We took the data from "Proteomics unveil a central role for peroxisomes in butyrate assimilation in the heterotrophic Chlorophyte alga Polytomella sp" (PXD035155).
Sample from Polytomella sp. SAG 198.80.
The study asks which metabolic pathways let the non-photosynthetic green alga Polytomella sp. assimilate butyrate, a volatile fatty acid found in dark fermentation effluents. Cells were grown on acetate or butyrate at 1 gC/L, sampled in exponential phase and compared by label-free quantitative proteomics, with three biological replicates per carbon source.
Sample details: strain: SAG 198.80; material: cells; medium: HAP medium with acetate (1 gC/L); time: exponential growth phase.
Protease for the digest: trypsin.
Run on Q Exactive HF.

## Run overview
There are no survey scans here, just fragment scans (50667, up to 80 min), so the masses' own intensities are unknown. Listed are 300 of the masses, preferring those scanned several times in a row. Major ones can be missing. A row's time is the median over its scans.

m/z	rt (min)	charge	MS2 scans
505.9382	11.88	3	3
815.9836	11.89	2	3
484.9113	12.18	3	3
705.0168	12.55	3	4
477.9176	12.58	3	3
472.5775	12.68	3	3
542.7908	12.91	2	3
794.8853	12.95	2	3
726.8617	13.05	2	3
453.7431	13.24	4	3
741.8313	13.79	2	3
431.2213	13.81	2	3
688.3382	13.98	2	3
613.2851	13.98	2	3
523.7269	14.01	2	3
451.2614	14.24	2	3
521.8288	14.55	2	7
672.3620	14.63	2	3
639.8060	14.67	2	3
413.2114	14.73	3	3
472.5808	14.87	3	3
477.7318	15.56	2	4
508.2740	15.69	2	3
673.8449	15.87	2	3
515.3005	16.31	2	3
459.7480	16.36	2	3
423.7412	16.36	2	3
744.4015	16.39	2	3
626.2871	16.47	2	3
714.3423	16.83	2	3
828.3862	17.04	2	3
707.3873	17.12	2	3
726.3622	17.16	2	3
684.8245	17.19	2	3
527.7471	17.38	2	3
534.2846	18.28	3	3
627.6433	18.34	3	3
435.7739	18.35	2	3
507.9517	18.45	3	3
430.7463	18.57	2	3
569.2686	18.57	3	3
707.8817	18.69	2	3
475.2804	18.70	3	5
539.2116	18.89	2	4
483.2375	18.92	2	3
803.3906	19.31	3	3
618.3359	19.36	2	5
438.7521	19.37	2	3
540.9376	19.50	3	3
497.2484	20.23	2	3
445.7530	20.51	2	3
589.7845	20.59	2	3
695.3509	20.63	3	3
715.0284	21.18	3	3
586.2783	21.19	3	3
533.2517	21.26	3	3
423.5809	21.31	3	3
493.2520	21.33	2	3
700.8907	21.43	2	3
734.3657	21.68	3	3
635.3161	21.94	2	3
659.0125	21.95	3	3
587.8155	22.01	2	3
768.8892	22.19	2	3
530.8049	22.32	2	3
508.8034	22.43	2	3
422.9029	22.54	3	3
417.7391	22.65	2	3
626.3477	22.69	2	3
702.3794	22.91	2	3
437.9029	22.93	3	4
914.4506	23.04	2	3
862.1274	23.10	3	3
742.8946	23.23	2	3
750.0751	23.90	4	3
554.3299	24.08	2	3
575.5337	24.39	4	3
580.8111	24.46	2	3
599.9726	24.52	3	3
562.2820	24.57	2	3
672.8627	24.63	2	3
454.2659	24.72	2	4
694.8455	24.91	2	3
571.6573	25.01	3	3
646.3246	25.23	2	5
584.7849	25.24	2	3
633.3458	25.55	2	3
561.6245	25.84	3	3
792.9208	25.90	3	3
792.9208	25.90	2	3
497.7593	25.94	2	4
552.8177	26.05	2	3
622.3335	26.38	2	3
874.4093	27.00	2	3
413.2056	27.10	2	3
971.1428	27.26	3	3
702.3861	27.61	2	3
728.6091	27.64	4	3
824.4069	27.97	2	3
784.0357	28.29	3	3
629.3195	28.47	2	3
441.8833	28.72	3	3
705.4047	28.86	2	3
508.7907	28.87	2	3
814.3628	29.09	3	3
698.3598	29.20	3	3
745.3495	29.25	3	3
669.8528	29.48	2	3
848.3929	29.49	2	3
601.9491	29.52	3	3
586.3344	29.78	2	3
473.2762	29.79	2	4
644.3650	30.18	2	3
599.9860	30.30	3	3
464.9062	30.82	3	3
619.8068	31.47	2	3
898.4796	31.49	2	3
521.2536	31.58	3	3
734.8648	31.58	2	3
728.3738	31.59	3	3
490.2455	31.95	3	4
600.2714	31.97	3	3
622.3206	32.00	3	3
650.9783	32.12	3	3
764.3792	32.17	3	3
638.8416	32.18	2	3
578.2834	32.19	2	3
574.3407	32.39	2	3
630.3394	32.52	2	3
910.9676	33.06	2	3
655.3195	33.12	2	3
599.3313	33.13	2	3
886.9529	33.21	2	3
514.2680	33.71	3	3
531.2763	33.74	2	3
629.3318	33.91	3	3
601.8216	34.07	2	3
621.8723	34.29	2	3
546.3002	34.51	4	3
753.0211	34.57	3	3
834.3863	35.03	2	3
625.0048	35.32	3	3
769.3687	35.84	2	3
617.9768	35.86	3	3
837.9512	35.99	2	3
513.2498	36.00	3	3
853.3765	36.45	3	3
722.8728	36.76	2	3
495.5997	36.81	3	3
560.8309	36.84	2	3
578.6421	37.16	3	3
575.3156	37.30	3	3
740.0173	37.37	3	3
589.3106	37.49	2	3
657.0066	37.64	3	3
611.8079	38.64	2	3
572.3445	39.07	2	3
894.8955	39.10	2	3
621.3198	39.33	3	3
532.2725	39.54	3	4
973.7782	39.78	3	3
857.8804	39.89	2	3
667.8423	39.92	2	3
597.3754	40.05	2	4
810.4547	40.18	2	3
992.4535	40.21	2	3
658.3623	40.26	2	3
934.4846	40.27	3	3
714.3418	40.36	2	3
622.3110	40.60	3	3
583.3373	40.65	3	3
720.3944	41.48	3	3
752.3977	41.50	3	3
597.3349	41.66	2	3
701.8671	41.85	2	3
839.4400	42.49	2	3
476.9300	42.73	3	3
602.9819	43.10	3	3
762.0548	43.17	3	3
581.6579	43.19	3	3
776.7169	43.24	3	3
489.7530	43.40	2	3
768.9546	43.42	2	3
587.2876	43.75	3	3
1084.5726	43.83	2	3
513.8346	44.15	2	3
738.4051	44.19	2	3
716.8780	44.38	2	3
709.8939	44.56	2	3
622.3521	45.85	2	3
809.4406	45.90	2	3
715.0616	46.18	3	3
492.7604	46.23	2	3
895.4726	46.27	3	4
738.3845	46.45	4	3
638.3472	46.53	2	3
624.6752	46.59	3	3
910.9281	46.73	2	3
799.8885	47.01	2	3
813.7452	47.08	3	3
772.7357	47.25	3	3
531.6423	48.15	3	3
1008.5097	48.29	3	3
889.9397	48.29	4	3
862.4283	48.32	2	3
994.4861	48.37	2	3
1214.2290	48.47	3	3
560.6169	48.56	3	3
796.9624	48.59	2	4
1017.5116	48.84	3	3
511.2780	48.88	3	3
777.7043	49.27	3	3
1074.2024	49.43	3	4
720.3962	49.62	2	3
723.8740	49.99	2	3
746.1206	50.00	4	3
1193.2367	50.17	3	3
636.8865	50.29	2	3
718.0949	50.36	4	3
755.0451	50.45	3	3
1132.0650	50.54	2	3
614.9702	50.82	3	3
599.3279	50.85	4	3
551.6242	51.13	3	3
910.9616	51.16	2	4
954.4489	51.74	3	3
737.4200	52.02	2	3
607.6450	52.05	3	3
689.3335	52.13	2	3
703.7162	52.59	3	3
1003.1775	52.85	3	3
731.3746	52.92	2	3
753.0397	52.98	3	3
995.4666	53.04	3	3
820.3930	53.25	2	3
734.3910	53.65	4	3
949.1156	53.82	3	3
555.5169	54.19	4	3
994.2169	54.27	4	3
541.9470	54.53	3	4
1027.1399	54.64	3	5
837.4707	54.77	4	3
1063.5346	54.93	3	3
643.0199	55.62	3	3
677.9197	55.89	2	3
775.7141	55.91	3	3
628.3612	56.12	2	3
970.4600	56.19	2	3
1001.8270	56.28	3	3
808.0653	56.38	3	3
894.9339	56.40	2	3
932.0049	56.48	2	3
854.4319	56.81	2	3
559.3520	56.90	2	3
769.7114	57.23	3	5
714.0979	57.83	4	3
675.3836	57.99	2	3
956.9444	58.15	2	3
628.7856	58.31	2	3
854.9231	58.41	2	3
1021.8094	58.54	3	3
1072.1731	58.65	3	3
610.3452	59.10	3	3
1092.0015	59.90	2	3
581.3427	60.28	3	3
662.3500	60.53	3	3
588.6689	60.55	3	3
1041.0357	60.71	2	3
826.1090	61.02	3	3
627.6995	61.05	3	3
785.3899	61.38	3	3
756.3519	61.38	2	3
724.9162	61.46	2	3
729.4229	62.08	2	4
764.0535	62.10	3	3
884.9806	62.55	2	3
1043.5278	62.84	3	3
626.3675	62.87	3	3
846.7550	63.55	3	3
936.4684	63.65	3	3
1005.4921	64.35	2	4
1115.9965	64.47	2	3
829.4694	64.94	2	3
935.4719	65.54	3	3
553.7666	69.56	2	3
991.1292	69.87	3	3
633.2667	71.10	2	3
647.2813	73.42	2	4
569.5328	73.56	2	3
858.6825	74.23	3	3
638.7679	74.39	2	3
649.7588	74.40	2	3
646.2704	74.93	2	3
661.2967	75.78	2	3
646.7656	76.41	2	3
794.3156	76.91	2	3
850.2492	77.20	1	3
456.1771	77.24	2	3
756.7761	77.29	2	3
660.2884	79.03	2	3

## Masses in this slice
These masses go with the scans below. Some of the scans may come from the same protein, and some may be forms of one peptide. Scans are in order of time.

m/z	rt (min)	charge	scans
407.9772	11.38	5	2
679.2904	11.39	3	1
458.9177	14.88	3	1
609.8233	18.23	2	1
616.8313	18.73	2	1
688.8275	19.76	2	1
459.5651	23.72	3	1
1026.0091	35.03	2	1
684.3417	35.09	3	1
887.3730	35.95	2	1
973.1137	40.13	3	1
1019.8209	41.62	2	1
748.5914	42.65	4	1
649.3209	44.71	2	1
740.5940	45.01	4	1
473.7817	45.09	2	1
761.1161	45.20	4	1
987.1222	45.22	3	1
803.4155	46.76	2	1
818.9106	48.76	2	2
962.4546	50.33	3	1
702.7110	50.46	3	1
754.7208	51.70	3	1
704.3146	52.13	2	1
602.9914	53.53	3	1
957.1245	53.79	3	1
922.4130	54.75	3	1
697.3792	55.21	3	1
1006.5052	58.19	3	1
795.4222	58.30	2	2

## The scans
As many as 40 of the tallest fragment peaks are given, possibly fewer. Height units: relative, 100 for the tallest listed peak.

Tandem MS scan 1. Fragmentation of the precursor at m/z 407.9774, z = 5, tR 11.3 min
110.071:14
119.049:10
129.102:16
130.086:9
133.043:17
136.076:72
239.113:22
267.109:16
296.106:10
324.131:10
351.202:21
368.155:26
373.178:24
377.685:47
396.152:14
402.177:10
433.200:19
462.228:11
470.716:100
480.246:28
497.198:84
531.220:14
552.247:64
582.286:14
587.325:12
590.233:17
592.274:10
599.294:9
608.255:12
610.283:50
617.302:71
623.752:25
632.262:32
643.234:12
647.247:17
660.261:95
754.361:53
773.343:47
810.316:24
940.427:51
Fragment matches: y3 at 351.202 | y4 at 480.246 | y5 at 617.302 | y6 at 754.361 | y6++ at 377.685 | y8 at 940.427 | y8++ at 470.716 | y9++ at 552.247 | y10++ at 632.262 | b3 at 402.177 | b4 at 531.220 | b5 at 660.261 | b6 at 773.343 | y1-H2O at 129.102 | y1-NH3 at 130.086 | y5-H2O at 599.294 | y7-H2O++ at 433.200 | y10-NH3++ at 623.752 | internal TH at 239.113 | internal HE at 267.109 | internal GEH at 324.131 | internal THE at 368.155 | internal HEE at 396.152 | internal THEE at 497.198 | imm(H) at 110.071 | imm(C(cam)) at 133.043 | imm(Y) at 136.076
ID: YTHEEIC(cam)YGEHHEGFK - 0.99
Protein: Uncharacterized protein (PPAR00522_LOCUS6734, A0A7S0YB30, Polytomella parva)

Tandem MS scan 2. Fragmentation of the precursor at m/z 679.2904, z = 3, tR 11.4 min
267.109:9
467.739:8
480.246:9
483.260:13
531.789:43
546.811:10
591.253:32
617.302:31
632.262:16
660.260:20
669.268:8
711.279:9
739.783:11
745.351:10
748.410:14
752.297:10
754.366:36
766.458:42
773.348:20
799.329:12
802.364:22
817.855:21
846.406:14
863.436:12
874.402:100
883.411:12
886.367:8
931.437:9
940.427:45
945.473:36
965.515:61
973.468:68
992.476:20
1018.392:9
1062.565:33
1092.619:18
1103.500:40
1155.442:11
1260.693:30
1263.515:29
The same neutral mass as scan 1, in a different charge state and at about the same time. The peaks in common include that scan's b5, b6, y4, y5, y6, y8 and y10++.
Fragment matches: y4 at 480.246 | y5 at 617.302 | y6 at 754.366 | y7 at 883.411 | y8 at 940.427 | y9 at 1103.500 | y10 at 1263.515 | y10++ at 632.262 | y13++ at 817.855 | y14++ at 886.367 | y14+++ at 591.253 | b5 at 660.260 | b6 at 773.348 | a6 at 745.351
ID: YTHEEIC(cam)YGEHHEGFK - 0.99
Protein: Uncharacterized protein (PPAR00522_LOCUS6734, A0A7S0YB30, Polytomella parva)

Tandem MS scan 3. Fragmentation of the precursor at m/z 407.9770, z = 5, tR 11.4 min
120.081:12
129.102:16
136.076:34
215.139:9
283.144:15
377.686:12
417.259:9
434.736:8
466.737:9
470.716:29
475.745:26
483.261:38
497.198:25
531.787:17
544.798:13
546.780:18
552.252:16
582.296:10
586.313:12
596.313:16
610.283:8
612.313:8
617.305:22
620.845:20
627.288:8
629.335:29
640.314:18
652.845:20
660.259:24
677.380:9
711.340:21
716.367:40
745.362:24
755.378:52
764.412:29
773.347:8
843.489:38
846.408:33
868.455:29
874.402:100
The same neutral mass as scan 2, at another charge and at about the same time. Recurring here: scan 2's b5, b6 and y5.
Fragment matches: y5 at 617.305 | y6++ at 377.686 | y8++ at 470.716 | y9++ at 552.252 | b5 at 660.259 | b6 at 773.347 | y1-H2O at 129.102 | imm(F) at 120.081 | imm(Y) at 136.076
ID: YTHEEIC(cam)YGEHHEGFK - 0.90
Protein: Uncharacterized protein (PPAR00522_LOCUS6734, A0A7S0YB30, Polytomella parva)

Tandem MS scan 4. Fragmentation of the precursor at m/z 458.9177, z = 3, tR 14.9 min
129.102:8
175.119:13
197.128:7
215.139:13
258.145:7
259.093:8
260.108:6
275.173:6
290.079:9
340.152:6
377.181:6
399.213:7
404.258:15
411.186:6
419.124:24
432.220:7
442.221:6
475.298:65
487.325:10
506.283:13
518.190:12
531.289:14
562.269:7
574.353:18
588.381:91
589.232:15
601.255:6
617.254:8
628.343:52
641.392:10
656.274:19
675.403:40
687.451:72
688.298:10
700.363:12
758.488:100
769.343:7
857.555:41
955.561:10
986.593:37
Fragment matches: y1 at 175.119 | y3 at 404.258 | y4 at 475.298 | y5 at 588.381 | y6 at 687.451 | y7 at 758.488 | y8 at 857.555 | y9 at 986.593 | b2 at 260.108 | b4 at 518.190 | b5 at 617.254 | b6 at 688.298 | internal EE at 259.093 | internal C(cam)E at 290.079 | internal C(cam)EE at 419.124
ID: VC(cam)EEVAVIATKR - 0.99
Protein: 40S ribosomal protein S17 (PPAR00522_LOCUS21847, A0A7S0VP61, Polytomella parva)

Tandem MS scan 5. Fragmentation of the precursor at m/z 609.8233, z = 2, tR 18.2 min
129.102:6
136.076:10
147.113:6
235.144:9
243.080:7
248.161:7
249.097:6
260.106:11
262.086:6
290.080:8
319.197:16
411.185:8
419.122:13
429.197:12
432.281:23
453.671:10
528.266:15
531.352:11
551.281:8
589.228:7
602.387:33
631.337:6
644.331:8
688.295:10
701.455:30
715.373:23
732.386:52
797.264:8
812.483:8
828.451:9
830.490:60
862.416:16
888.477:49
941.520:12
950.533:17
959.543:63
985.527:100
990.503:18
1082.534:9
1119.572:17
Relative to scan 4, this peptide measures about 156.10 Da lighter. The peaks in common include scan 4's b2 and b6. Moved by the same mass: that scan's y3 to 248.161 (y2 here), y4 to 319.197 (y3 here), y5 to 432.281 (y4 here), y6 to 531.352 (y5 here), y7 to 602.387 (y6 here).
Fragment matches: y1 at 147.113 | y2 at 248.161 | y3 at 319.197 | y4 at 432.281 | y5 at 531.352 | y6 at 602.387 | y7 at 701.455 | y8 at 830.490 | y9 at 959.543 | y10 at 1119.572 | b2 at 260.106 | b6 at 688.295 | y1-H2O at 129.102 | y8-H2O at 812.483 | y10-H2O++ at 551.281 | internal C(cam)E-CO at 262.086 | internal C(cam)E at 290.080 | internal C(cam)EE at 419.122 | internal EEVA at 429.197
ID: VC(cam)EEVAVIATK - 0.99
Protein: 40S ribosomal protein S17 (PPAR00522_LOCUS21847, A0A7S0VP61, Polytomella parva)
Likely also present: M(ox)SPGVTVDELR [z=2] - y5 at 631.337 | y6 at 732.386 | y8 at 888.477 | y9 at 985.527

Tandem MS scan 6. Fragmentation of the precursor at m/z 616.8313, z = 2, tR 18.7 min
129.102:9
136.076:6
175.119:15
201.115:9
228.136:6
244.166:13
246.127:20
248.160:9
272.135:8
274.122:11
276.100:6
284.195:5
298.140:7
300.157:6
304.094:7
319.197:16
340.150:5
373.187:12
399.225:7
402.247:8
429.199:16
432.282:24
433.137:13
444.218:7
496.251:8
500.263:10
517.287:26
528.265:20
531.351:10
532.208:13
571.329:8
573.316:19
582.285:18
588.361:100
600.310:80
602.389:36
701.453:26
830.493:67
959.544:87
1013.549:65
Against scan 5, the neutral mass is about 14.02 Da heavier. The peaks in common include that scan's y2, y3, y4, y5, y6, y7, y8 and y9. Shifted by that mass: scan 5's b2 to 274.122.
Fragment matches: y2 at 248.160 | y3 at 319.197 | y4 at 432.282 | y5 at 531.351 | y6 at 602.389 | y7 at 701.453 | y8 at 830.493 | y9 at 959.544 | b2 at 274.122 | b4 at 532.208 | y1-H2O at 129.102 | a2 at 246.127 | internal AVI at 284.195 | internal EVA at 300.157 | internal EVAV at 399.225 | internal EEVA at 429.199 | internal C(pam)EE at 433.137
ID: VC(pam)EEVAVIATK - 0.75
Protein: 40S ribosomal protein S17 (PPAR00522_LOCUS21847, A0A7S0VP61, Polytomella parva), if the peptide is right

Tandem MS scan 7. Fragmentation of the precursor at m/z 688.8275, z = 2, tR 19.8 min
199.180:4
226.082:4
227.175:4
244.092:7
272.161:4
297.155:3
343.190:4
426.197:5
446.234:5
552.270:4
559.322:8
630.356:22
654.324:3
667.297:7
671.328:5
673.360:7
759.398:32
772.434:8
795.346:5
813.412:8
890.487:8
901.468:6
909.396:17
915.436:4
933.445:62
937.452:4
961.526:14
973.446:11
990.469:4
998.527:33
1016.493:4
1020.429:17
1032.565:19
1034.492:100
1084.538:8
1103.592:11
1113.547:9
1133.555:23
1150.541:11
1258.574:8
Fragment matches: y9 at 937.452 | y10 at 1084.538
ID: YQFPTSSPAYSK at M+1 - 0.55 or GEGVDSEELGEKK - 0.05
The evidence is split between these peptides.
Protein: Parafibromin (PPAR00522_LOCUS493, A0A7S0UQC4, Polytomella parva), if the peptide is right

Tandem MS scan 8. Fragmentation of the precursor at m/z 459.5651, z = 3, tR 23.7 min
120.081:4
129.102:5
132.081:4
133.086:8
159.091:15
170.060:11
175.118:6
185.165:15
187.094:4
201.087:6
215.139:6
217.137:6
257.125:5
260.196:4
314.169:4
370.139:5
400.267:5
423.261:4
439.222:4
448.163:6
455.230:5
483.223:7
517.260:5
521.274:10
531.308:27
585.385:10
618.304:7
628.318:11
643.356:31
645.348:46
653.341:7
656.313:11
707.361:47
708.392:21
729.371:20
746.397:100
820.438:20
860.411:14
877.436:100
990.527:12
Fragment matches: y3 at 400.267 | y4 at 531.308 | y5 at 645.348 | y6 at 746.397 | y7 at 877.436 | y7++ at 439.222 | y8 at 990.527 | y1-H2O at 129.102 | y5-NH3 at 628.318 | y6-NH3 at 729.371 | y7-NH3 at 860.411 | internal AE at 201.087 | internal AEI at 314.169 | imm(W) at 159.091
ID: WAEIMTNMRPK - 0.99
Protein: FAD-binding domain-containing protein (PPAR00522_LOCUS5801, A0A7S0UUD0, Polytomella parva)

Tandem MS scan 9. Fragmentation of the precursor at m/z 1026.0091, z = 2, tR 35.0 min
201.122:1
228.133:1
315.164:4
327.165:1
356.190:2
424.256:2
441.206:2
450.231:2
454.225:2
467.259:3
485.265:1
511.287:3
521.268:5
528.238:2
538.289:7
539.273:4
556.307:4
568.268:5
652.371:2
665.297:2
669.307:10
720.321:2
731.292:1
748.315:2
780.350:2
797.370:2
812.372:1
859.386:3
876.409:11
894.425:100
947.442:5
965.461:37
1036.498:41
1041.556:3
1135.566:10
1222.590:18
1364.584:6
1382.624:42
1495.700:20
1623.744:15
Fragment matches: y4 at 454.225 | y5 at 568.268 | y6 at 669.307 | y7 at 797.370 | y8 at 894.425 | y9 at 965.461 | y10 at 1036.498 | y11 at 1135.566 | y12 at 1222.590 | y13 at 1382.624 | y14 at 1495.700 | b2 at 201.122 | b3 at 315.164 | b5 at 485.265 | b6 at 556.307 | y7-NH3 at 780.350 | y8-H2O at 876.409 | y9-H2O at 947.442 | b5-H2O at 467.259 | b6-H2O at 538.289 | b6-NH3 at 539.273 | internal LN at 228.133 | internal PQT at 327.165 | internal NLGA at 356.190 | internal PQTN at 441.206 | internal PQTNS at 528.238
ID: SLNLGAIC(cam)SVAAPQTNSGYK - 0.99
Protein: 40S ribosomal protein S17 (PPAR00522_LOCUS21847, A0A7S0VP61, Polytomella parva)

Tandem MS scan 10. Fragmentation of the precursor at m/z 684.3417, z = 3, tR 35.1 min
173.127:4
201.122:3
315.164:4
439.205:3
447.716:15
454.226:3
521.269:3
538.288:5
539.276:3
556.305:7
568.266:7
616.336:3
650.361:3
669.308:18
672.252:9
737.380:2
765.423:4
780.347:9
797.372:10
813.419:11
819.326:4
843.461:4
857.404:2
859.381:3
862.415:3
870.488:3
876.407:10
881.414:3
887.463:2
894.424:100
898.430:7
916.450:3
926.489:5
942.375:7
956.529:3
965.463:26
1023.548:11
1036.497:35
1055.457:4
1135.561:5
The same neutral mass as scan 9, in a different charge state and at about the same time. Shared peaks include that scan's b6, y4, y5, y7, y8, y9, y10 and y11.
Fragment matches: y4 at 454.226 | y5 at 568.266 | y7 at 797.372 | y8 at 894.424 | y8++ at 447.716 | y9 at 965.463 | y10 at 1036.497 | y11 at 1135.561 | b2 at 201.122 | b3 at 315.164 | b6 at 556.305 | b9 at 916.450 | y7-NH3 at 780.347 | y8-H2O at 876.407 | y8-NH3++ at 439.205 | b6-NH3 at 539.276 | b9-H2O at 898.430 | a2 at 173.127
ID: SLNLGAIC(cam)SVAAPQTNSGYK - 0.99
Protein: 40S ribosomal protein S17 (PPAR00522_LOCUS21847, A0A7S0VP61, Polytomella parva)

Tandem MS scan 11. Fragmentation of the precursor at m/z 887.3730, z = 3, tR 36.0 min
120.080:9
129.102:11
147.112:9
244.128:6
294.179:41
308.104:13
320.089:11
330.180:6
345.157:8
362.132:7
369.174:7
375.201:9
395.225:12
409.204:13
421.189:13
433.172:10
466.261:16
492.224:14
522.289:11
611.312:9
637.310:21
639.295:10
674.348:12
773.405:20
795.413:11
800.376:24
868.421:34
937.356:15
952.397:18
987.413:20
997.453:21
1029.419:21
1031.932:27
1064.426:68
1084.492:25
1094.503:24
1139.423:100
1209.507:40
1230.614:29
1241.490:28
Fragment matches: no assignments
ID: no confident match

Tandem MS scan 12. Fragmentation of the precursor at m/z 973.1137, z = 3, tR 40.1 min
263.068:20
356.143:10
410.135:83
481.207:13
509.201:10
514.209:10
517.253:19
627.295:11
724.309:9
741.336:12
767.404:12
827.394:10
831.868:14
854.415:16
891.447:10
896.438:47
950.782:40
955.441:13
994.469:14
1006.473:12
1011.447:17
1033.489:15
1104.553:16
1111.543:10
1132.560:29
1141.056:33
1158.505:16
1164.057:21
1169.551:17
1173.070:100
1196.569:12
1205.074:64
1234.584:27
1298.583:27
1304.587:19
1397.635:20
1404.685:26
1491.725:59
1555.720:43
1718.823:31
Fragment matches: y8 at 955.441 | y10 at 1169.551 | y11 at 1298.583 | y14 at 1555.720 | y22++ at 1205.074 | b2 at 263.068 | b3 at 410.135 | b4 at 509.201 | y22-NH3++ at 1196.569 | a4 at 481.207 | internal PEE at 356.143 | internal PEESA at 514.209 | internal PEESAL at 627.295
ID: M(ox)DFVPEESALNLSAVEVDKDTM(diox)AMVK - 0.20 or M(ox)DFVPEESALNLSAVEVDKDTMAM(diox)VK - 0.20
The doubt is over which residue is modified.
Protein: 40S ribosomal protein S17 (PPAR00522_LOCUS21847, A0A7S0VP61, Polytomella parva), if the peptide is right

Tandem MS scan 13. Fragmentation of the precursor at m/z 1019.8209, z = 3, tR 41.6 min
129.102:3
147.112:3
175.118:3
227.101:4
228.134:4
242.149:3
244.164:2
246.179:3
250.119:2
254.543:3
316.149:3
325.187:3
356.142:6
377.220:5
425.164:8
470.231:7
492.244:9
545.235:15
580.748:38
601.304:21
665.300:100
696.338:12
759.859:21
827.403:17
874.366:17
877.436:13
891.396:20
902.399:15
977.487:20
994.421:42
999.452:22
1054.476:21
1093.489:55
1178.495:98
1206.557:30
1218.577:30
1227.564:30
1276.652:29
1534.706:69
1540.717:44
Fragment matches: y1 at 147.112 | y2 at 246.179 | y3 at 377.220 | y6 at 696.338 | y8++ at 470.231 | y9 at 1054.476 | b5 at 665.300 | b7 at 891.396 | b10 at 1178.495 | b13++ at 759.859 | y1-H2O at 129.102 | b5-CH4SO at 601.304 | b7-NH3 at 874.366 | b9-H2O++ at 545.235 | b10-H2O++ at 580.748 | internal PE at 227.101 | internal LN at 228.134 | internal PEE at 356.142
ID: RM(ox)DFVPEESALNLSAVEVDKDTM(ox)AMVK - 0.80 or RM(ox)DFVPEESALNLSAVEVDKDTMAM(ox)VK - 0.10
The doubt is over which residue is modified.
Protein: 40S ribosomal protein S17 (PPAR00522_LOCUS21847, A0A7S0VP61, Polytomella parva)

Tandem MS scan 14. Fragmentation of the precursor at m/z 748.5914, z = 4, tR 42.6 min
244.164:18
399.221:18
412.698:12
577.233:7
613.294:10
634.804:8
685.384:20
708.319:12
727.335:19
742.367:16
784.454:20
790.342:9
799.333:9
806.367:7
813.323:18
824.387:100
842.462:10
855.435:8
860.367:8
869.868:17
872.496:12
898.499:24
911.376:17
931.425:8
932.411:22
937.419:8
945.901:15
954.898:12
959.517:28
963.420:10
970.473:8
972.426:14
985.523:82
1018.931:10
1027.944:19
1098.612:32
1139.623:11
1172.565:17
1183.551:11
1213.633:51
Fragment matches: y4 at 613.294 | y5 at 727.335 | y6 at 824.387 | y6++ at 412.698 | b14++ at 813.323 | b15++ at 869.868 | b18++ at 1027.944 | b17-H2O++ at 954.898 | b18-H2O++ at 1018.931 | internal PNFW(diox) at 577.233
ID: YGTTYDYEHGPHGFLTSQIPNFW(diox)TK - 0.35
Protein: Uncharacterized protein (PPAR00522_LOCUS6734, A0A7S0YB30, Polytomella parva), if the peptide is right

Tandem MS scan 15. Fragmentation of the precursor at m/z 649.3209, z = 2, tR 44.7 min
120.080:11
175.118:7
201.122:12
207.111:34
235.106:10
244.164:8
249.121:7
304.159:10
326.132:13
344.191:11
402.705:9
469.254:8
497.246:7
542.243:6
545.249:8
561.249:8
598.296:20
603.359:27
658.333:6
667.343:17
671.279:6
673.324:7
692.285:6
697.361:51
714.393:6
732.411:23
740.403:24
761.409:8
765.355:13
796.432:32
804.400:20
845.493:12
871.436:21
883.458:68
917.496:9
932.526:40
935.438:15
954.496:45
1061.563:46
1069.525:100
Fragment matches: y1 at 175.118 | y3 at 469.254 | y4 at 598.296 | y5 at 697.361 | y6 at 796.432 | y7 at 883.458 | y8 at 954.496 | y9 at 1069.525 | b3-H2O at 326.132 | a2 at 201.122 | imm(F) at 120.080
ID: EVDASVVEFFR - 0.99
Protein: RNA helicase (PPAR00522_LOCUS5932, A0A7S0UVH6, Polytomella parva)

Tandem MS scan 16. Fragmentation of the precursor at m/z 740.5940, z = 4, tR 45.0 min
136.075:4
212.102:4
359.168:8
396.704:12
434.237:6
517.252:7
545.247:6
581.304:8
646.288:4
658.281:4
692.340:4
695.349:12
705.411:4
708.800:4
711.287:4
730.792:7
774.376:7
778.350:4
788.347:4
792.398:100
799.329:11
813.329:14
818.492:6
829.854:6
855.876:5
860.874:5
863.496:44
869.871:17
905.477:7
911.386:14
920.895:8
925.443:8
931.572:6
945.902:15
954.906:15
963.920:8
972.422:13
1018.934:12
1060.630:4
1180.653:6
Fragment matches: y3 at 434.237 | y4 at 581.304 | y5 at 695.349 | y6 at 792.398 | y6++ at 396.704 | y7 at 905.477 | b12++ at 711.287 | b14++ at 813.329 | b15++ at 869.871 | b17++ at 963.920 | b13-H2O++ at 730.792 | b15-H2O++ at 860.874 | b16-H2O++ at 911.386 | b17-H2O++ at 954.906 | b18-H2O++ at 1018.934 | internal PN at 212.102 | internal PNF at 359.168 | internal PNFW at 545.247 | imm(Y) at 136.075
ID: YGTTYDYEHGPHGFLTSQIPNFWTK - 0.90
Protein: Uncharacterized protein (PPAR00522_LOCUS6734, A0A7S0YB30, Polytomella parva)

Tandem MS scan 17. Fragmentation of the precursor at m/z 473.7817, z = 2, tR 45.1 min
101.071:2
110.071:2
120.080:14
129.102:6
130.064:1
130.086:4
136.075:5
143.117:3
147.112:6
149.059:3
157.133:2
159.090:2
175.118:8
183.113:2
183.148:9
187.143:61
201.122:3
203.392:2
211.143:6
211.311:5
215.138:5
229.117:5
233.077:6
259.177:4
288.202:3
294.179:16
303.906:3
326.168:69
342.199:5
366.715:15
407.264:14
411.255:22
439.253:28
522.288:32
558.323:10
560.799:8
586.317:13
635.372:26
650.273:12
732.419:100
Fragment matches: y1 at 147.112 | y2 at 294.179 | y3 at 407.264 | y4 at 522.288 | y5 at 635.372 | y6 at 732.419 | y6++ at 366.715 | b2 at 215.138 | y1-H2O at 129.102 | y1-NH3 at 130.086 | a2 at 187.143 | internal LP-CO at 183.148 | internal LD-CO at 201.122 | internal LP at 211.143 | internal LD at 229.117 | internal PLD at 326.168 | internal LDI at 342.199 | internal LPLD at 439.253 | internal PLDIF at 586.317 | imm(F) at 120.080
ID: TLPLDIFK - 0.99
Protein: RNA helicase (PPAR00522_LOCUS5932, A0A7S0UVH6, Polytomella parva)

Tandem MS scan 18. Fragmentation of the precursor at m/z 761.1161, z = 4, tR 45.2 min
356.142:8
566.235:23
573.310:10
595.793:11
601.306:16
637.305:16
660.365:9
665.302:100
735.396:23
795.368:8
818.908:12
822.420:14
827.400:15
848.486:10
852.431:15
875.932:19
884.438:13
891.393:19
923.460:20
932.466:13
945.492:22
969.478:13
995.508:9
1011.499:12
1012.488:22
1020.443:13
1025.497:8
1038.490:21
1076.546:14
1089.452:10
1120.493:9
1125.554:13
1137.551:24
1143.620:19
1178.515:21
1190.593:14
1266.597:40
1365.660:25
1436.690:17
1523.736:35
Fragment matches: y7 at 795.368 | y8 at 923.460 | y9 at 1038.490 | y10 at 1137.551 | y11 at 1266.597 | y12 at 1365.660 | y13 at 1436.690 | y14 at 1523.736 | y15++ at 818.908 | y16++ at 875.932 | y17++ at 932.466 | y19++ at 1011.499 | b4 at 566.235 | b5 at 665.302 | b7 at 891.393 | b8 at 1020.443 | b10 at 1178.515 | b5-CH4SO at 601.306 | b7-CH4SO at 827.400 | b9-H2O at 1089.452 | a5 at 637.305 | internal PEE at 356.142
ID: RM(ox)DFVPEESALNLSAVEVDKDTMAMVK - 0.99
Protein: 40S ribosomal protein S17 (PPAR00522_LOCUS21847, A0A7S0VP61, Polytomella parva)

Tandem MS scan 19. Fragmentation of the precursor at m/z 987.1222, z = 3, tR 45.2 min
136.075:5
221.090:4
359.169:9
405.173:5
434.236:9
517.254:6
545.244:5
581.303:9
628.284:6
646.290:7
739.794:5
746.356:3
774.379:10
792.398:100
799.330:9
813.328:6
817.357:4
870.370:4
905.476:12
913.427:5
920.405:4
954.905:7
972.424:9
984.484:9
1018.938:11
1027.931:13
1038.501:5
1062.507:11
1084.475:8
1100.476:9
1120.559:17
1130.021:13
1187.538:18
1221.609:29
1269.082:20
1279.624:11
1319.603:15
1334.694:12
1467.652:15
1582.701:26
The same neutral mass as scan 16, at another charge and at about the same time. Shared peaks include that scan's b14++, y3, y4, y6 and y7.
Fragment matches: y3 at 434.236 | y4 at 581.303 | y6 at 792.398 | y7 at 905.476 | y9 at 1120.559 | y10 at 1221.609 | y11 at 1334.694 | y20++ at 1187.538 | y21++ at 1269.082 | y22++ at 1319.603 | b2 at 221.090 | b13++ at 739.794 | b14++ at 813.328 | b16++ at 920.405 | b18++ at 1027.931 | b19++ at 1084.475 | y6-H2O at 774.379 | b4-H2O at 405.173 | b17-H2O++ at 954.905 | b18-H2O++ at 1018.938 | internal PNF at 359.169 | internal PNFW at 545.244 | internal PNFWT at 646.290 | imm(Y) at 136.075
ID: YGTTYDYEHGPHGFLTSQIPNFWTK - 0.90
Protein: Uncharacterized protein (PPAR00522_LOCUS6734, A0A7S0YB30, Polytomella parva)

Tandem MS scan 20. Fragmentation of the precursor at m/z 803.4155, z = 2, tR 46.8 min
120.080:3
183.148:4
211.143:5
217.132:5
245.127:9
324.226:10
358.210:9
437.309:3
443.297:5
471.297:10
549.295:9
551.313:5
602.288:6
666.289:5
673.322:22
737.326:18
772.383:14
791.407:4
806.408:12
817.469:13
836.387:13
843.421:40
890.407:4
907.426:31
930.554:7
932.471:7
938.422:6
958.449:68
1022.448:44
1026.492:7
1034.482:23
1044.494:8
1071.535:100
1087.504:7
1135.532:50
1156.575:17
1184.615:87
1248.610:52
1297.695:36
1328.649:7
Fragment matches: y5 at 666.289 | y6 at 737.326 | y7 at 836.387 | y8 at 907.426 | y9 at 1022.448 | y10 at 1135.532 | y11 at 1248.610 | b2 at 245.127 | b3 at 358.210 | b4 at 471.297 | y5-CH4SO at 602.288 | y6-CH4SO at 673.322 | y8-CH4SO at 843.421 | y8-NH3 at 890.407 | y9-CH4SO at 958.449 | y10-CH4SO at 1071.535 | y11-CH4SO at 1184.615 | y12-CH4SO at 1297.695 | a2 at 217.132 | a4 at 443.297 | internal PIL at 324.226 | internal PILL at 437.309 | imm(F) at 120.080
ID: FPILLDAVASEM(ox)QR - 0.99
Protein: FAD-binding domain-containing protein (PPAR00522_LOCUS5801, A0A7S0UUD0, Polytomella parva)

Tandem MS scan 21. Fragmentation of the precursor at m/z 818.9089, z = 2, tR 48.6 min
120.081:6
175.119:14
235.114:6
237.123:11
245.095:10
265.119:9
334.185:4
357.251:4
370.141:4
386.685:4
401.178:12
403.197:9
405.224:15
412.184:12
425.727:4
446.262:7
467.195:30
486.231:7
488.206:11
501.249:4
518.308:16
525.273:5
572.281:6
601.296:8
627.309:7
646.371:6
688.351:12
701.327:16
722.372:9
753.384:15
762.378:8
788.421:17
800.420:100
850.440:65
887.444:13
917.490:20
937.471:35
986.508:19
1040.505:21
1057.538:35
Fragment matches: y3 at 370.141 | y4 at 467.195 | b2 at 265.119 | b3 at 412.184 | b4 at 525.273 | b7 at 887.444 | b8 at 986.508 | b9 at 1057.538 | y4-CH4SO at 403.197 | b9-NH3 at 1040.505 | a2 at 237.123 | internal PHV at 334.185 | internal PHVA at 405.224 | internal PHVAI at 518.308 | imm(F) at 120.081
ID: TYFLQPHVAIPM(ox)GF - 0.98
Protein: FAD-binding domain-containing protein (PPAR00522_LOCUS5801, A0A7S0UUD0, Polytomella parva)

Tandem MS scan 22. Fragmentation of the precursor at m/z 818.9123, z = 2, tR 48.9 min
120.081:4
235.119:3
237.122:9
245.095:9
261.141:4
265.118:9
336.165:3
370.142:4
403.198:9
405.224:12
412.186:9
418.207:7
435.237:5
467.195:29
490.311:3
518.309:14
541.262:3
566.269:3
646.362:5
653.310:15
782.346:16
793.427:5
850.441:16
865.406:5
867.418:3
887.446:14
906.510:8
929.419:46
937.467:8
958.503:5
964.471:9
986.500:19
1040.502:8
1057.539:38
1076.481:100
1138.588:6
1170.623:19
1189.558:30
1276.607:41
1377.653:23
The same precursor as scan 21 and at about the same time. The peaks in common include scan 21's b2, b3, b7, b8, b9, y3 and y4.
Fragment matches: y3 at 370.142 | y4 at 467.195 | b2 at 265.118 | b3 at 412.186 | b7 at 887.446 | b8 at 986.500 | b9 at 1057.539 | b10 at 1170.623 | y4-CH4SO at 403.198 | b9-NH3 at 1040.502 | a2 at 237.122 | internal PHVA at 405.224 | internal PHVAI at 518.309 | imm(F) at 120.081
ID: TYFLQPHVAIPM(ox)GF - 0.99
Protein: FAD-binding domain-containing protein (PPAR00522_LOCUS5801, A0A7S0UUD0, Polytomella parva)

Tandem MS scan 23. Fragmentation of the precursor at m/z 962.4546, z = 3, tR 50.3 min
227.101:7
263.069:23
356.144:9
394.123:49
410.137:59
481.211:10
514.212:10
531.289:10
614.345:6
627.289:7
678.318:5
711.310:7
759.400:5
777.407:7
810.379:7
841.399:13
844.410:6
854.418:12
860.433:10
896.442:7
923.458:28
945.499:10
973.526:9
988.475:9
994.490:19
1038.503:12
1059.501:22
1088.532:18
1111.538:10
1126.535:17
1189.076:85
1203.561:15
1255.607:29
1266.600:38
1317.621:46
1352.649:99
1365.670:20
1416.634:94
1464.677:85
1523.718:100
Compared with scan 18, this peptide measures about 156.09 Da lighter. Recurring here: scan 18's y8, y9, y11, y12 and y14. Shifted by that mass: that scan's b4 to 410.137 (b3 here).
Fragment matches: y8 at 923.458 | y9 at 1038.503 | y11 at 1266.600 | y12 at 1365.670 | y14 at 1523.718 | y22++ at 1189.076 | b2 at 263.069 | b3 at 410.137 | internal PEE at 356.144 | internal PEESA at 514.212
ID: M(ox)DFVPEESALNLSAVEVDKDTMAMVK - 0.90
Protein: 40S ribosomal protein S17 (PPAR00522_LOCUS21847, A0A7S0VP61, Polytomella parva)

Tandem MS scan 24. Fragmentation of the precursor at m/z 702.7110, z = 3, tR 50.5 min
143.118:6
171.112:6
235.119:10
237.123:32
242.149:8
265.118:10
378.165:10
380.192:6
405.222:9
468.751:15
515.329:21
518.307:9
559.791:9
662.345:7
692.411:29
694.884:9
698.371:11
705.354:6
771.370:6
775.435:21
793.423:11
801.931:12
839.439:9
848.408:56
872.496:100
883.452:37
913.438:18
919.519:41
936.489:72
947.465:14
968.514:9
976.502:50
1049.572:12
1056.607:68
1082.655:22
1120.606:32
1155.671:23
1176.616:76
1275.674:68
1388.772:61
Against scan 22, this peptide measures about 469.30 Da heavier. Recurring here: scan 22's b2. Moved by the same mass: that scan's y3 to 839.439 (y7 here), y4 to 936.489 (y8 here).
Fragment matches: y6 at 692.411 | y7 at 839.439 | y8 at 936.489 | y8++ at 468.751 | y9 at 1049.572 | y10 at 1120.606 | b2 at 265.118 | y8-CH4SO at 872.496 | y10-CH4SO at 1056.607 | b8-H2O at 968.514 | a2 at 237.123 | internal PHVA at 405.222 | internal PHVAI at 518.307
ID: TYFLQPHVAIPM(ox)GFSILR - 0.90
Protein: FAD-binding domain-containing protein (PPAR00522_LOCUS5801, A0A7S0UUD0, Polytomella parva)

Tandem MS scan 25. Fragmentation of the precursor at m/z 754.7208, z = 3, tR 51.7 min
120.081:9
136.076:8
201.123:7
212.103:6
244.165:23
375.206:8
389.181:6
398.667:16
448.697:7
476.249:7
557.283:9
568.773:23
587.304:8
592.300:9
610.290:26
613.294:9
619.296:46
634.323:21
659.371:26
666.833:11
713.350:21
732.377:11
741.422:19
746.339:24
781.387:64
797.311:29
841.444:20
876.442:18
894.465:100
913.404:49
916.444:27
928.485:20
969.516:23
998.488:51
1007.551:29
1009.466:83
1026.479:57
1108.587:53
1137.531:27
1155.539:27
Fragment matches: y2 at 244.165 | y3 at 375.206 | y4 at 476.249 | y6 at 634.323 | y7 at 781.387 | y8 at 894.465 | y9 at 1007.551 | y10 at 1108.587 | b8 at 913.404 | b9 at 1026.479 | y8-H2O at 876.442 | b7-NH3 at 797.311 | b7-H2O++ at 398.667 | b8-NH3++ at 448.697 | b9-NH3 at 1009.466 | b10-NH3 at 1137.531 | b10-H2O++ at 568.773 | b11-H2O++ at 619.296 | b13-H2O++ at 732.377 | a9 at 998.488 | imm(F) at 120.081
ID: QGENNRDVIQTLLFSATMPK - 0.99
Protein: RNA helicase (PPAR00522_LOCUS5932, A0A7S0UVH6, Polytomella parva)

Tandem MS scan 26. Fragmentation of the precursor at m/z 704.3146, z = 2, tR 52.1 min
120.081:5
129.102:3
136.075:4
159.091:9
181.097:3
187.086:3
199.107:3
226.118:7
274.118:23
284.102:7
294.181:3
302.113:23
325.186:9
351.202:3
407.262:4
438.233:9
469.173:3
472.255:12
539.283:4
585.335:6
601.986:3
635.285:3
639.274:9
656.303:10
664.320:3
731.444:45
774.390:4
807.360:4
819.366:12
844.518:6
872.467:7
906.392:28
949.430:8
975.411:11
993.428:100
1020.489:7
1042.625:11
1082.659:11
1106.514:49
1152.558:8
Fragment matches: no assignments
ID: none found

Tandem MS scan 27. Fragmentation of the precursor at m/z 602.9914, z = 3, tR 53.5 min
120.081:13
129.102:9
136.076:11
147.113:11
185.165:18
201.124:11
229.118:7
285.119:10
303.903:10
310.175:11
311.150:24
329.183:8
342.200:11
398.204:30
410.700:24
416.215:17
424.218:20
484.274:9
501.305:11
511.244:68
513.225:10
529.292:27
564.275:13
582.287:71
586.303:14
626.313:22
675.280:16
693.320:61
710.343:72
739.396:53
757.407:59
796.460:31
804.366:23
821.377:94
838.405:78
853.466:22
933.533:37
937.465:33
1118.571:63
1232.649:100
Fragment matches: y1 at 147.113 | y17++ at 853.466 | b3 at 329.183 | b14++ at 710.343 | y1-H2O at 129.102 | y2-NH3 at 201.124
ID: TNLTNLSSTNKASSGIAK - 0.30
Protein: Uncharacterized protein (PPAR00522_LOCUS12784, A0A7S0V0J5, Polytomella parva), if the peptide is right

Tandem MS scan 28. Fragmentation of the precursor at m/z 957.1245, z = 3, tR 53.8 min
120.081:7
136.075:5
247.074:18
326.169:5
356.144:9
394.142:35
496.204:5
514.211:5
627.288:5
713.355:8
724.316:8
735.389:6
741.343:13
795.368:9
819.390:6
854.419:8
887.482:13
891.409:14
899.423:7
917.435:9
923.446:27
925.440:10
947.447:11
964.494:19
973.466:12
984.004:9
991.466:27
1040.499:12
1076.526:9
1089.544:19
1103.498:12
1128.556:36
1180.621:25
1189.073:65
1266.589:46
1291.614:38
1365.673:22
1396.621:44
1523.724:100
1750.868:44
Compared with scan 23, the neutral mass is about 15.99 Da lighter. Recurring here: scan 23's y8, y11, y12, y14 and y22++. Shifted by that mass: that scan's b2 to 247.074, b3 to 394.142.
Fragment matches: y7 at 795.368 | y8 at 923.446 | y11 at 1266.589 | y12 at 1365.673 | y14 at 1523.724 | y16 at 1750.868 | y22++ at 1189.073 | b2 at 247.074 | b3 at 394.142 | internal VPE at 326.169 | internal PEE at 356.144 | internal PEESA at 514.211 | imm(F) at 120.081
ID: MDFVPEESALNLSAVEVDKDTMAMVK - 0.90
Protein: 40S ribosomal protein S17 (PPAR00522_LOCUS21847, A0A7S0VP61, Polytomella parva)

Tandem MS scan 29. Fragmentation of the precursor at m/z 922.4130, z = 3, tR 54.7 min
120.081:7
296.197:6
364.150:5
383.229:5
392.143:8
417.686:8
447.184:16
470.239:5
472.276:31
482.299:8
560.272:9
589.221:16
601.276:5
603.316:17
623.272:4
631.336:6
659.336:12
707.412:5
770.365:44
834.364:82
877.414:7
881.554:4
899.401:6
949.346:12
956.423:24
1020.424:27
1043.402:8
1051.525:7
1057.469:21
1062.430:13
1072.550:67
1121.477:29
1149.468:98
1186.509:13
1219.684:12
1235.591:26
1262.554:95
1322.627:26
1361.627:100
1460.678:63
Fragment matches: no assignments
ID: unknown

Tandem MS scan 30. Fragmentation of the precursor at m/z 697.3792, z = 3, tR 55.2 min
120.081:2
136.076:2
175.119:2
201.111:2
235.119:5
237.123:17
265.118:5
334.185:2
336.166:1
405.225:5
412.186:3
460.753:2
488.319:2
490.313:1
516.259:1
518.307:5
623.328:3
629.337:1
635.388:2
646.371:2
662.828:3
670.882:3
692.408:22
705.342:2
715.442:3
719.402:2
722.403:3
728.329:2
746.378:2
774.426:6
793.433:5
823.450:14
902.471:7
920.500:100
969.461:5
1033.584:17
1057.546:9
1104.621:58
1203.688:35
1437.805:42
Against scan 24, the neutral mass is about 16.00 Da lighter. Shared peaks include scan 24's b2 and y6. Moved by the same mass, divided by the ion's charge: that scan's y7 to 823.450, y8 to 920.500, y8++ to 460.753, y9 to 1033.584, y10 to 1104.621.
Fragment matches: y1 at 175.119 | y4 at 488.319 | y5 at 635.388 | y6 at 692.408 | y7 at 823.450 | y8 at 920.500 | y8++ at 460.753 | y9 at 1033.584 | y10 at 1104.621 | y11 at 1203.688 | y12++ at 670.882 | y13 at 1437.805 | y13++ at 719.402 | b2 at 265.118 | b3 at 412.186 | b9 at 1057.546 | y14-H2O++ at 774.426 | a2 at 237.123 | internal PH at 235.119 | internal PHV at 334.185 | internal PHVA at 405.225 | internal PHVAI at 518.307 | imm(F) at 120.081 | imm(Y) at 136.076
ID: TYFLQPHVAIPMGFSILR - 0.99
Protein: FAD-binding domain-containing protein (PPAR00522_LOCUS5801, A0A7S0UUD0, Polytomella parva)

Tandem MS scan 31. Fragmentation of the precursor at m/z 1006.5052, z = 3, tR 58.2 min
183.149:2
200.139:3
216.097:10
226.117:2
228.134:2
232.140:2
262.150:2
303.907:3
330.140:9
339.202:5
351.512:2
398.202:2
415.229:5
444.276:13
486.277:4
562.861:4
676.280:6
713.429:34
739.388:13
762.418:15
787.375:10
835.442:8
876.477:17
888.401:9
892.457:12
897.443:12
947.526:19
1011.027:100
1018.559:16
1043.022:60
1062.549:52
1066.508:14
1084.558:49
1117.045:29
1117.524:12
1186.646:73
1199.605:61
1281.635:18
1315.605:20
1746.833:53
Fragment matches: y2 at 232.140 | y8 at 892.457 | y10 at 1062.549 | y11 at 1199.605 | y16 at 1746.833 | y19++ at 1043.022 | b2 at 216.097 | b3 at 330.140 | y19-CH4SO++ at 1011.027 | internal PIQ at 339.202
ID: SQNIETLFPIQAM(ox)TLDHGIEGFDIVGR - 0.90
Protein: RNA helicase (PPAR00522_LOCUS5932, A0A7S0UVH6, Polytomella parva)

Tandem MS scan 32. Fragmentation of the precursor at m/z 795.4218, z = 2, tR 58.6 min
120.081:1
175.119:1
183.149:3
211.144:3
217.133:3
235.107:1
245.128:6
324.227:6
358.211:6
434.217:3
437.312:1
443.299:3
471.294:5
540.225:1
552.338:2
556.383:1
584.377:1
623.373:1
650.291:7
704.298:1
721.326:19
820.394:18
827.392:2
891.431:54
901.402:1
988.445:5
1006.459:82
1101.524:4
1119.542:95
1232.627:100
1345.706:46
Relative to scan 20, this peptide measures about 15.99 Da lighter. The peaks in common include that scan's b2, b3 and b4. Shifted by that mass: scan 20's y5 to 650.291, y6 to 721.326, y7 to 820.394, y8 to 891.431, y9 to 1006.459.
Fragment matches: y1 at 175.119 | y3 at 434.217 | y5 at 650.291 | y6 at 721.326 | y7 at 820.394 | y8 at 891.431 | y9 at 1006.459 | y10 at 1119.542 | y11 at 1232.627 | y12 at 1345.706 | b2 at 245.128 | b3 at 358.211 | b4 at 471.294 | b5 at 584.377 | y6-NH3 at 704.298 | y9-H2O at 988.445 | y10-H2O at 1101.524 | a2 at 217.133 | a4 at 443.299 | a5 at 556.383 | internal PI-CO at 183.149 | internal PI at 211.144 | internal PIL at 324.227 | internal PILL at 437.312 | internal PILLD at 552.338 | internal PILLDA at 623.373 | imm(F) at 120.081
ID: FPILLDAVASEMQR - 0.99
Protein: FAD-binding domain-containing protein (PPAR00522_LOCUS5801, A0A7S0UUD0, Polytomella parva)

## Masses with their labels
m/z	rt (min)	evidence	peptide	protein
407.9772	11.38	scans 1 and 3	YTHEEIC(cam)YGEHHEGFK	Uncharacterized protein (A0A7S0YB30)
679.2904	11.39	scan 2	YTHEEIC(cam)YGEHHEGFK	Uncharacterized protein (A0A7S0YB30)
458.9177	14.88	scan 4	VC(cam)EEVAVIATKR	40S ribosomal protein S17 (A0A7S0VP61)
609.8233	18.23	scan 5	VC(cam)EEVAVIATK	40S ribosomal protein S17 (A0A7S0VP61)
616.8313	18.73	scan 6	VC(pam)EEVAVIATK (uncertain)	40S ribosomal protein S17 (A0A7S0VP61), if the peptide is right
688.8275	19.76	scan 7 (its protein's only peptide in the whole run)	YQFPTSSPAYSK at M+1 (uncertain)	Parafibromin (A0A7S0UQC4), if the peptide is right (rests on one peptide)
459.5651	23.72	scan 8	WAEIMTNMRPK	FAD-binding domain-containing protein (A0A7S0UUD0)
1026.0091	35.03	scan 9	SLNLGAIC(cam)SVAAPQTNSGYK	40S ribosomal protein S17 (A0A7S0VP61)
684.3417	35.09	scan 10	SLNLGAIC(cam)SVAAPQTNSGYK	40S ribosomal protein S17 (A0A7S0VP61)
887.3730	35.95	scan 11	unlabelled	-
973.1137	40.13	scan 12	M(ox)DFVPEESALNLSAVEVDKDTM(diox)AMVK (only a guess)	40S ribosomal protein S17 (A0A7S0VP61), if the peptide is right
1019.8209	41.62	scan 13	RM(ox)DFVPEESALNLSAVEVDKDTM(ox)AMVK (site uncertain)	40S ribosomal protein S17 (A0A7S0VP61)
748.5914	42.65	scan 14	YGTTYDYEHGPHGFLTSQIPNFW(diox)TK (only a guess)	Uncharacterized protein (A0A7S0YB30), if the peptide is right
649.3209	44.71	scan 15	EVDASVVEFFR	RNA helicase (A0A7S0UVH6)
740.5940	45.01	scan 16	YGTTYDYEHGPHGFLTSQIPNFWTK	Uncharacterized protein (A0A7S0YB30)
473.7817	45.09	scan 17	TLPLDIFK	RNA helicase (A0A7S0UVH6)
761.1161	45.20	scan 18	RM(ox)DFVPEESALNLSAVEVDKDTMAMVK	40S ribosomal protein S17 (A0A7S0VP61)
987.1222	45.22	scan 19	YGTTYDYEHGPHGFLTSQIPNFWTK	Uncharacterized protein (A0A7S0YB30)
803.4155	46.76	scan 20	FPILLDAVASEM(ox)QR	FAD-binding domain-containing protein (A0A7S0UUD0)
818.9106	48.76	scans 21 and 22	TYFLQPHVAIPM(ox)GF	FAD-binding domain-containing protein (A0A7S0UUD0)
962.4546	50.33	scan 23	M(ox)DFVPEESALNLSAVEVDKDTMAMVK	40S ribosomal protein S17 (A0A7S0VP61)
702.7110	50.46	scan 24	TYFLQPHVAIPM(ox)GFSILR	FAD-binding domain-containing protein (A0A7S0UUD0)
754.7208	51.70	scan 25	QGENNRDVIQTLLFSATMPK	RNA helicase (A0A7S0UVH6)
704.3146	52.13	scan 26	unlabelled	-
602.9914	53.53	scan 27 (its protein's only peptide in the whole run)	TNLTNLSSTNKASSGIAK (only a guess)	Uncharacterized protein (A0A7S0V0J5), if the peptide is right (rests on one peptide)
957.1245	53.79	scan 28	MDFVPEESALNLSAVEVDKDTMAMVK	40S ribosomal protein S17 (A0A7S0VP61)
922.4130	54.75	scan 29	unlabelled	-
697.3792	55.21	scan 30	TYFLQPHVAIPMGFSILR	FAD-binding domain-containing protein (A0A7S0UUD0)
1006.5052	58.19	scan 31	SQNIETLFPIQAM(ox)TLDHGIEGFDIVGR	RNA helicase (A0A7S0UVH6)
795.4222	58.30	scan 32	FPILLDAVASEMQR	FAD-binding domain-containing protein (A0A7S0UUD0)

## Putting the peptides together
- Scans 1, 2, 3, 16 and 19: 2 peptides of Uncharacterized protein (PPAR00522_LOCUS6734, A0A7S0YB30, Polytomella parva). These scans cover residues 33-73 of its 102 residues. Scan 14 may belong here too.
- Scans 4, 5, 9, 10, 13, 18, 23 and 28: 5 peptides of 40S ribosomal protein S17 (PPAR00522_LOCUS21847, A0A7S0VP61, Polytomella parva). These scans cover residues 34-45 and 81-127 of its 130 residues. Scans 6 and 12 may belong here too.
- Scans 8, 20, 21, 22, 24, 30 and 32: 4 peptides of FAD-binding domain-containing protein (PPAR00522_LOCUS5801, A0A7S0UUD0, Polytomella parva). These scans cover residues 424-437 and 446-474 of its 498 residues.
- Scans 15, 17, 25 and 31: 4 peptides of RNA helicase (PPAR00522_LOCUS5932, A0A7S0UVH6, Polytomella parva). These scans cover residues 92-99, 110-136, 273-292 and 496-506 of its 647 residues.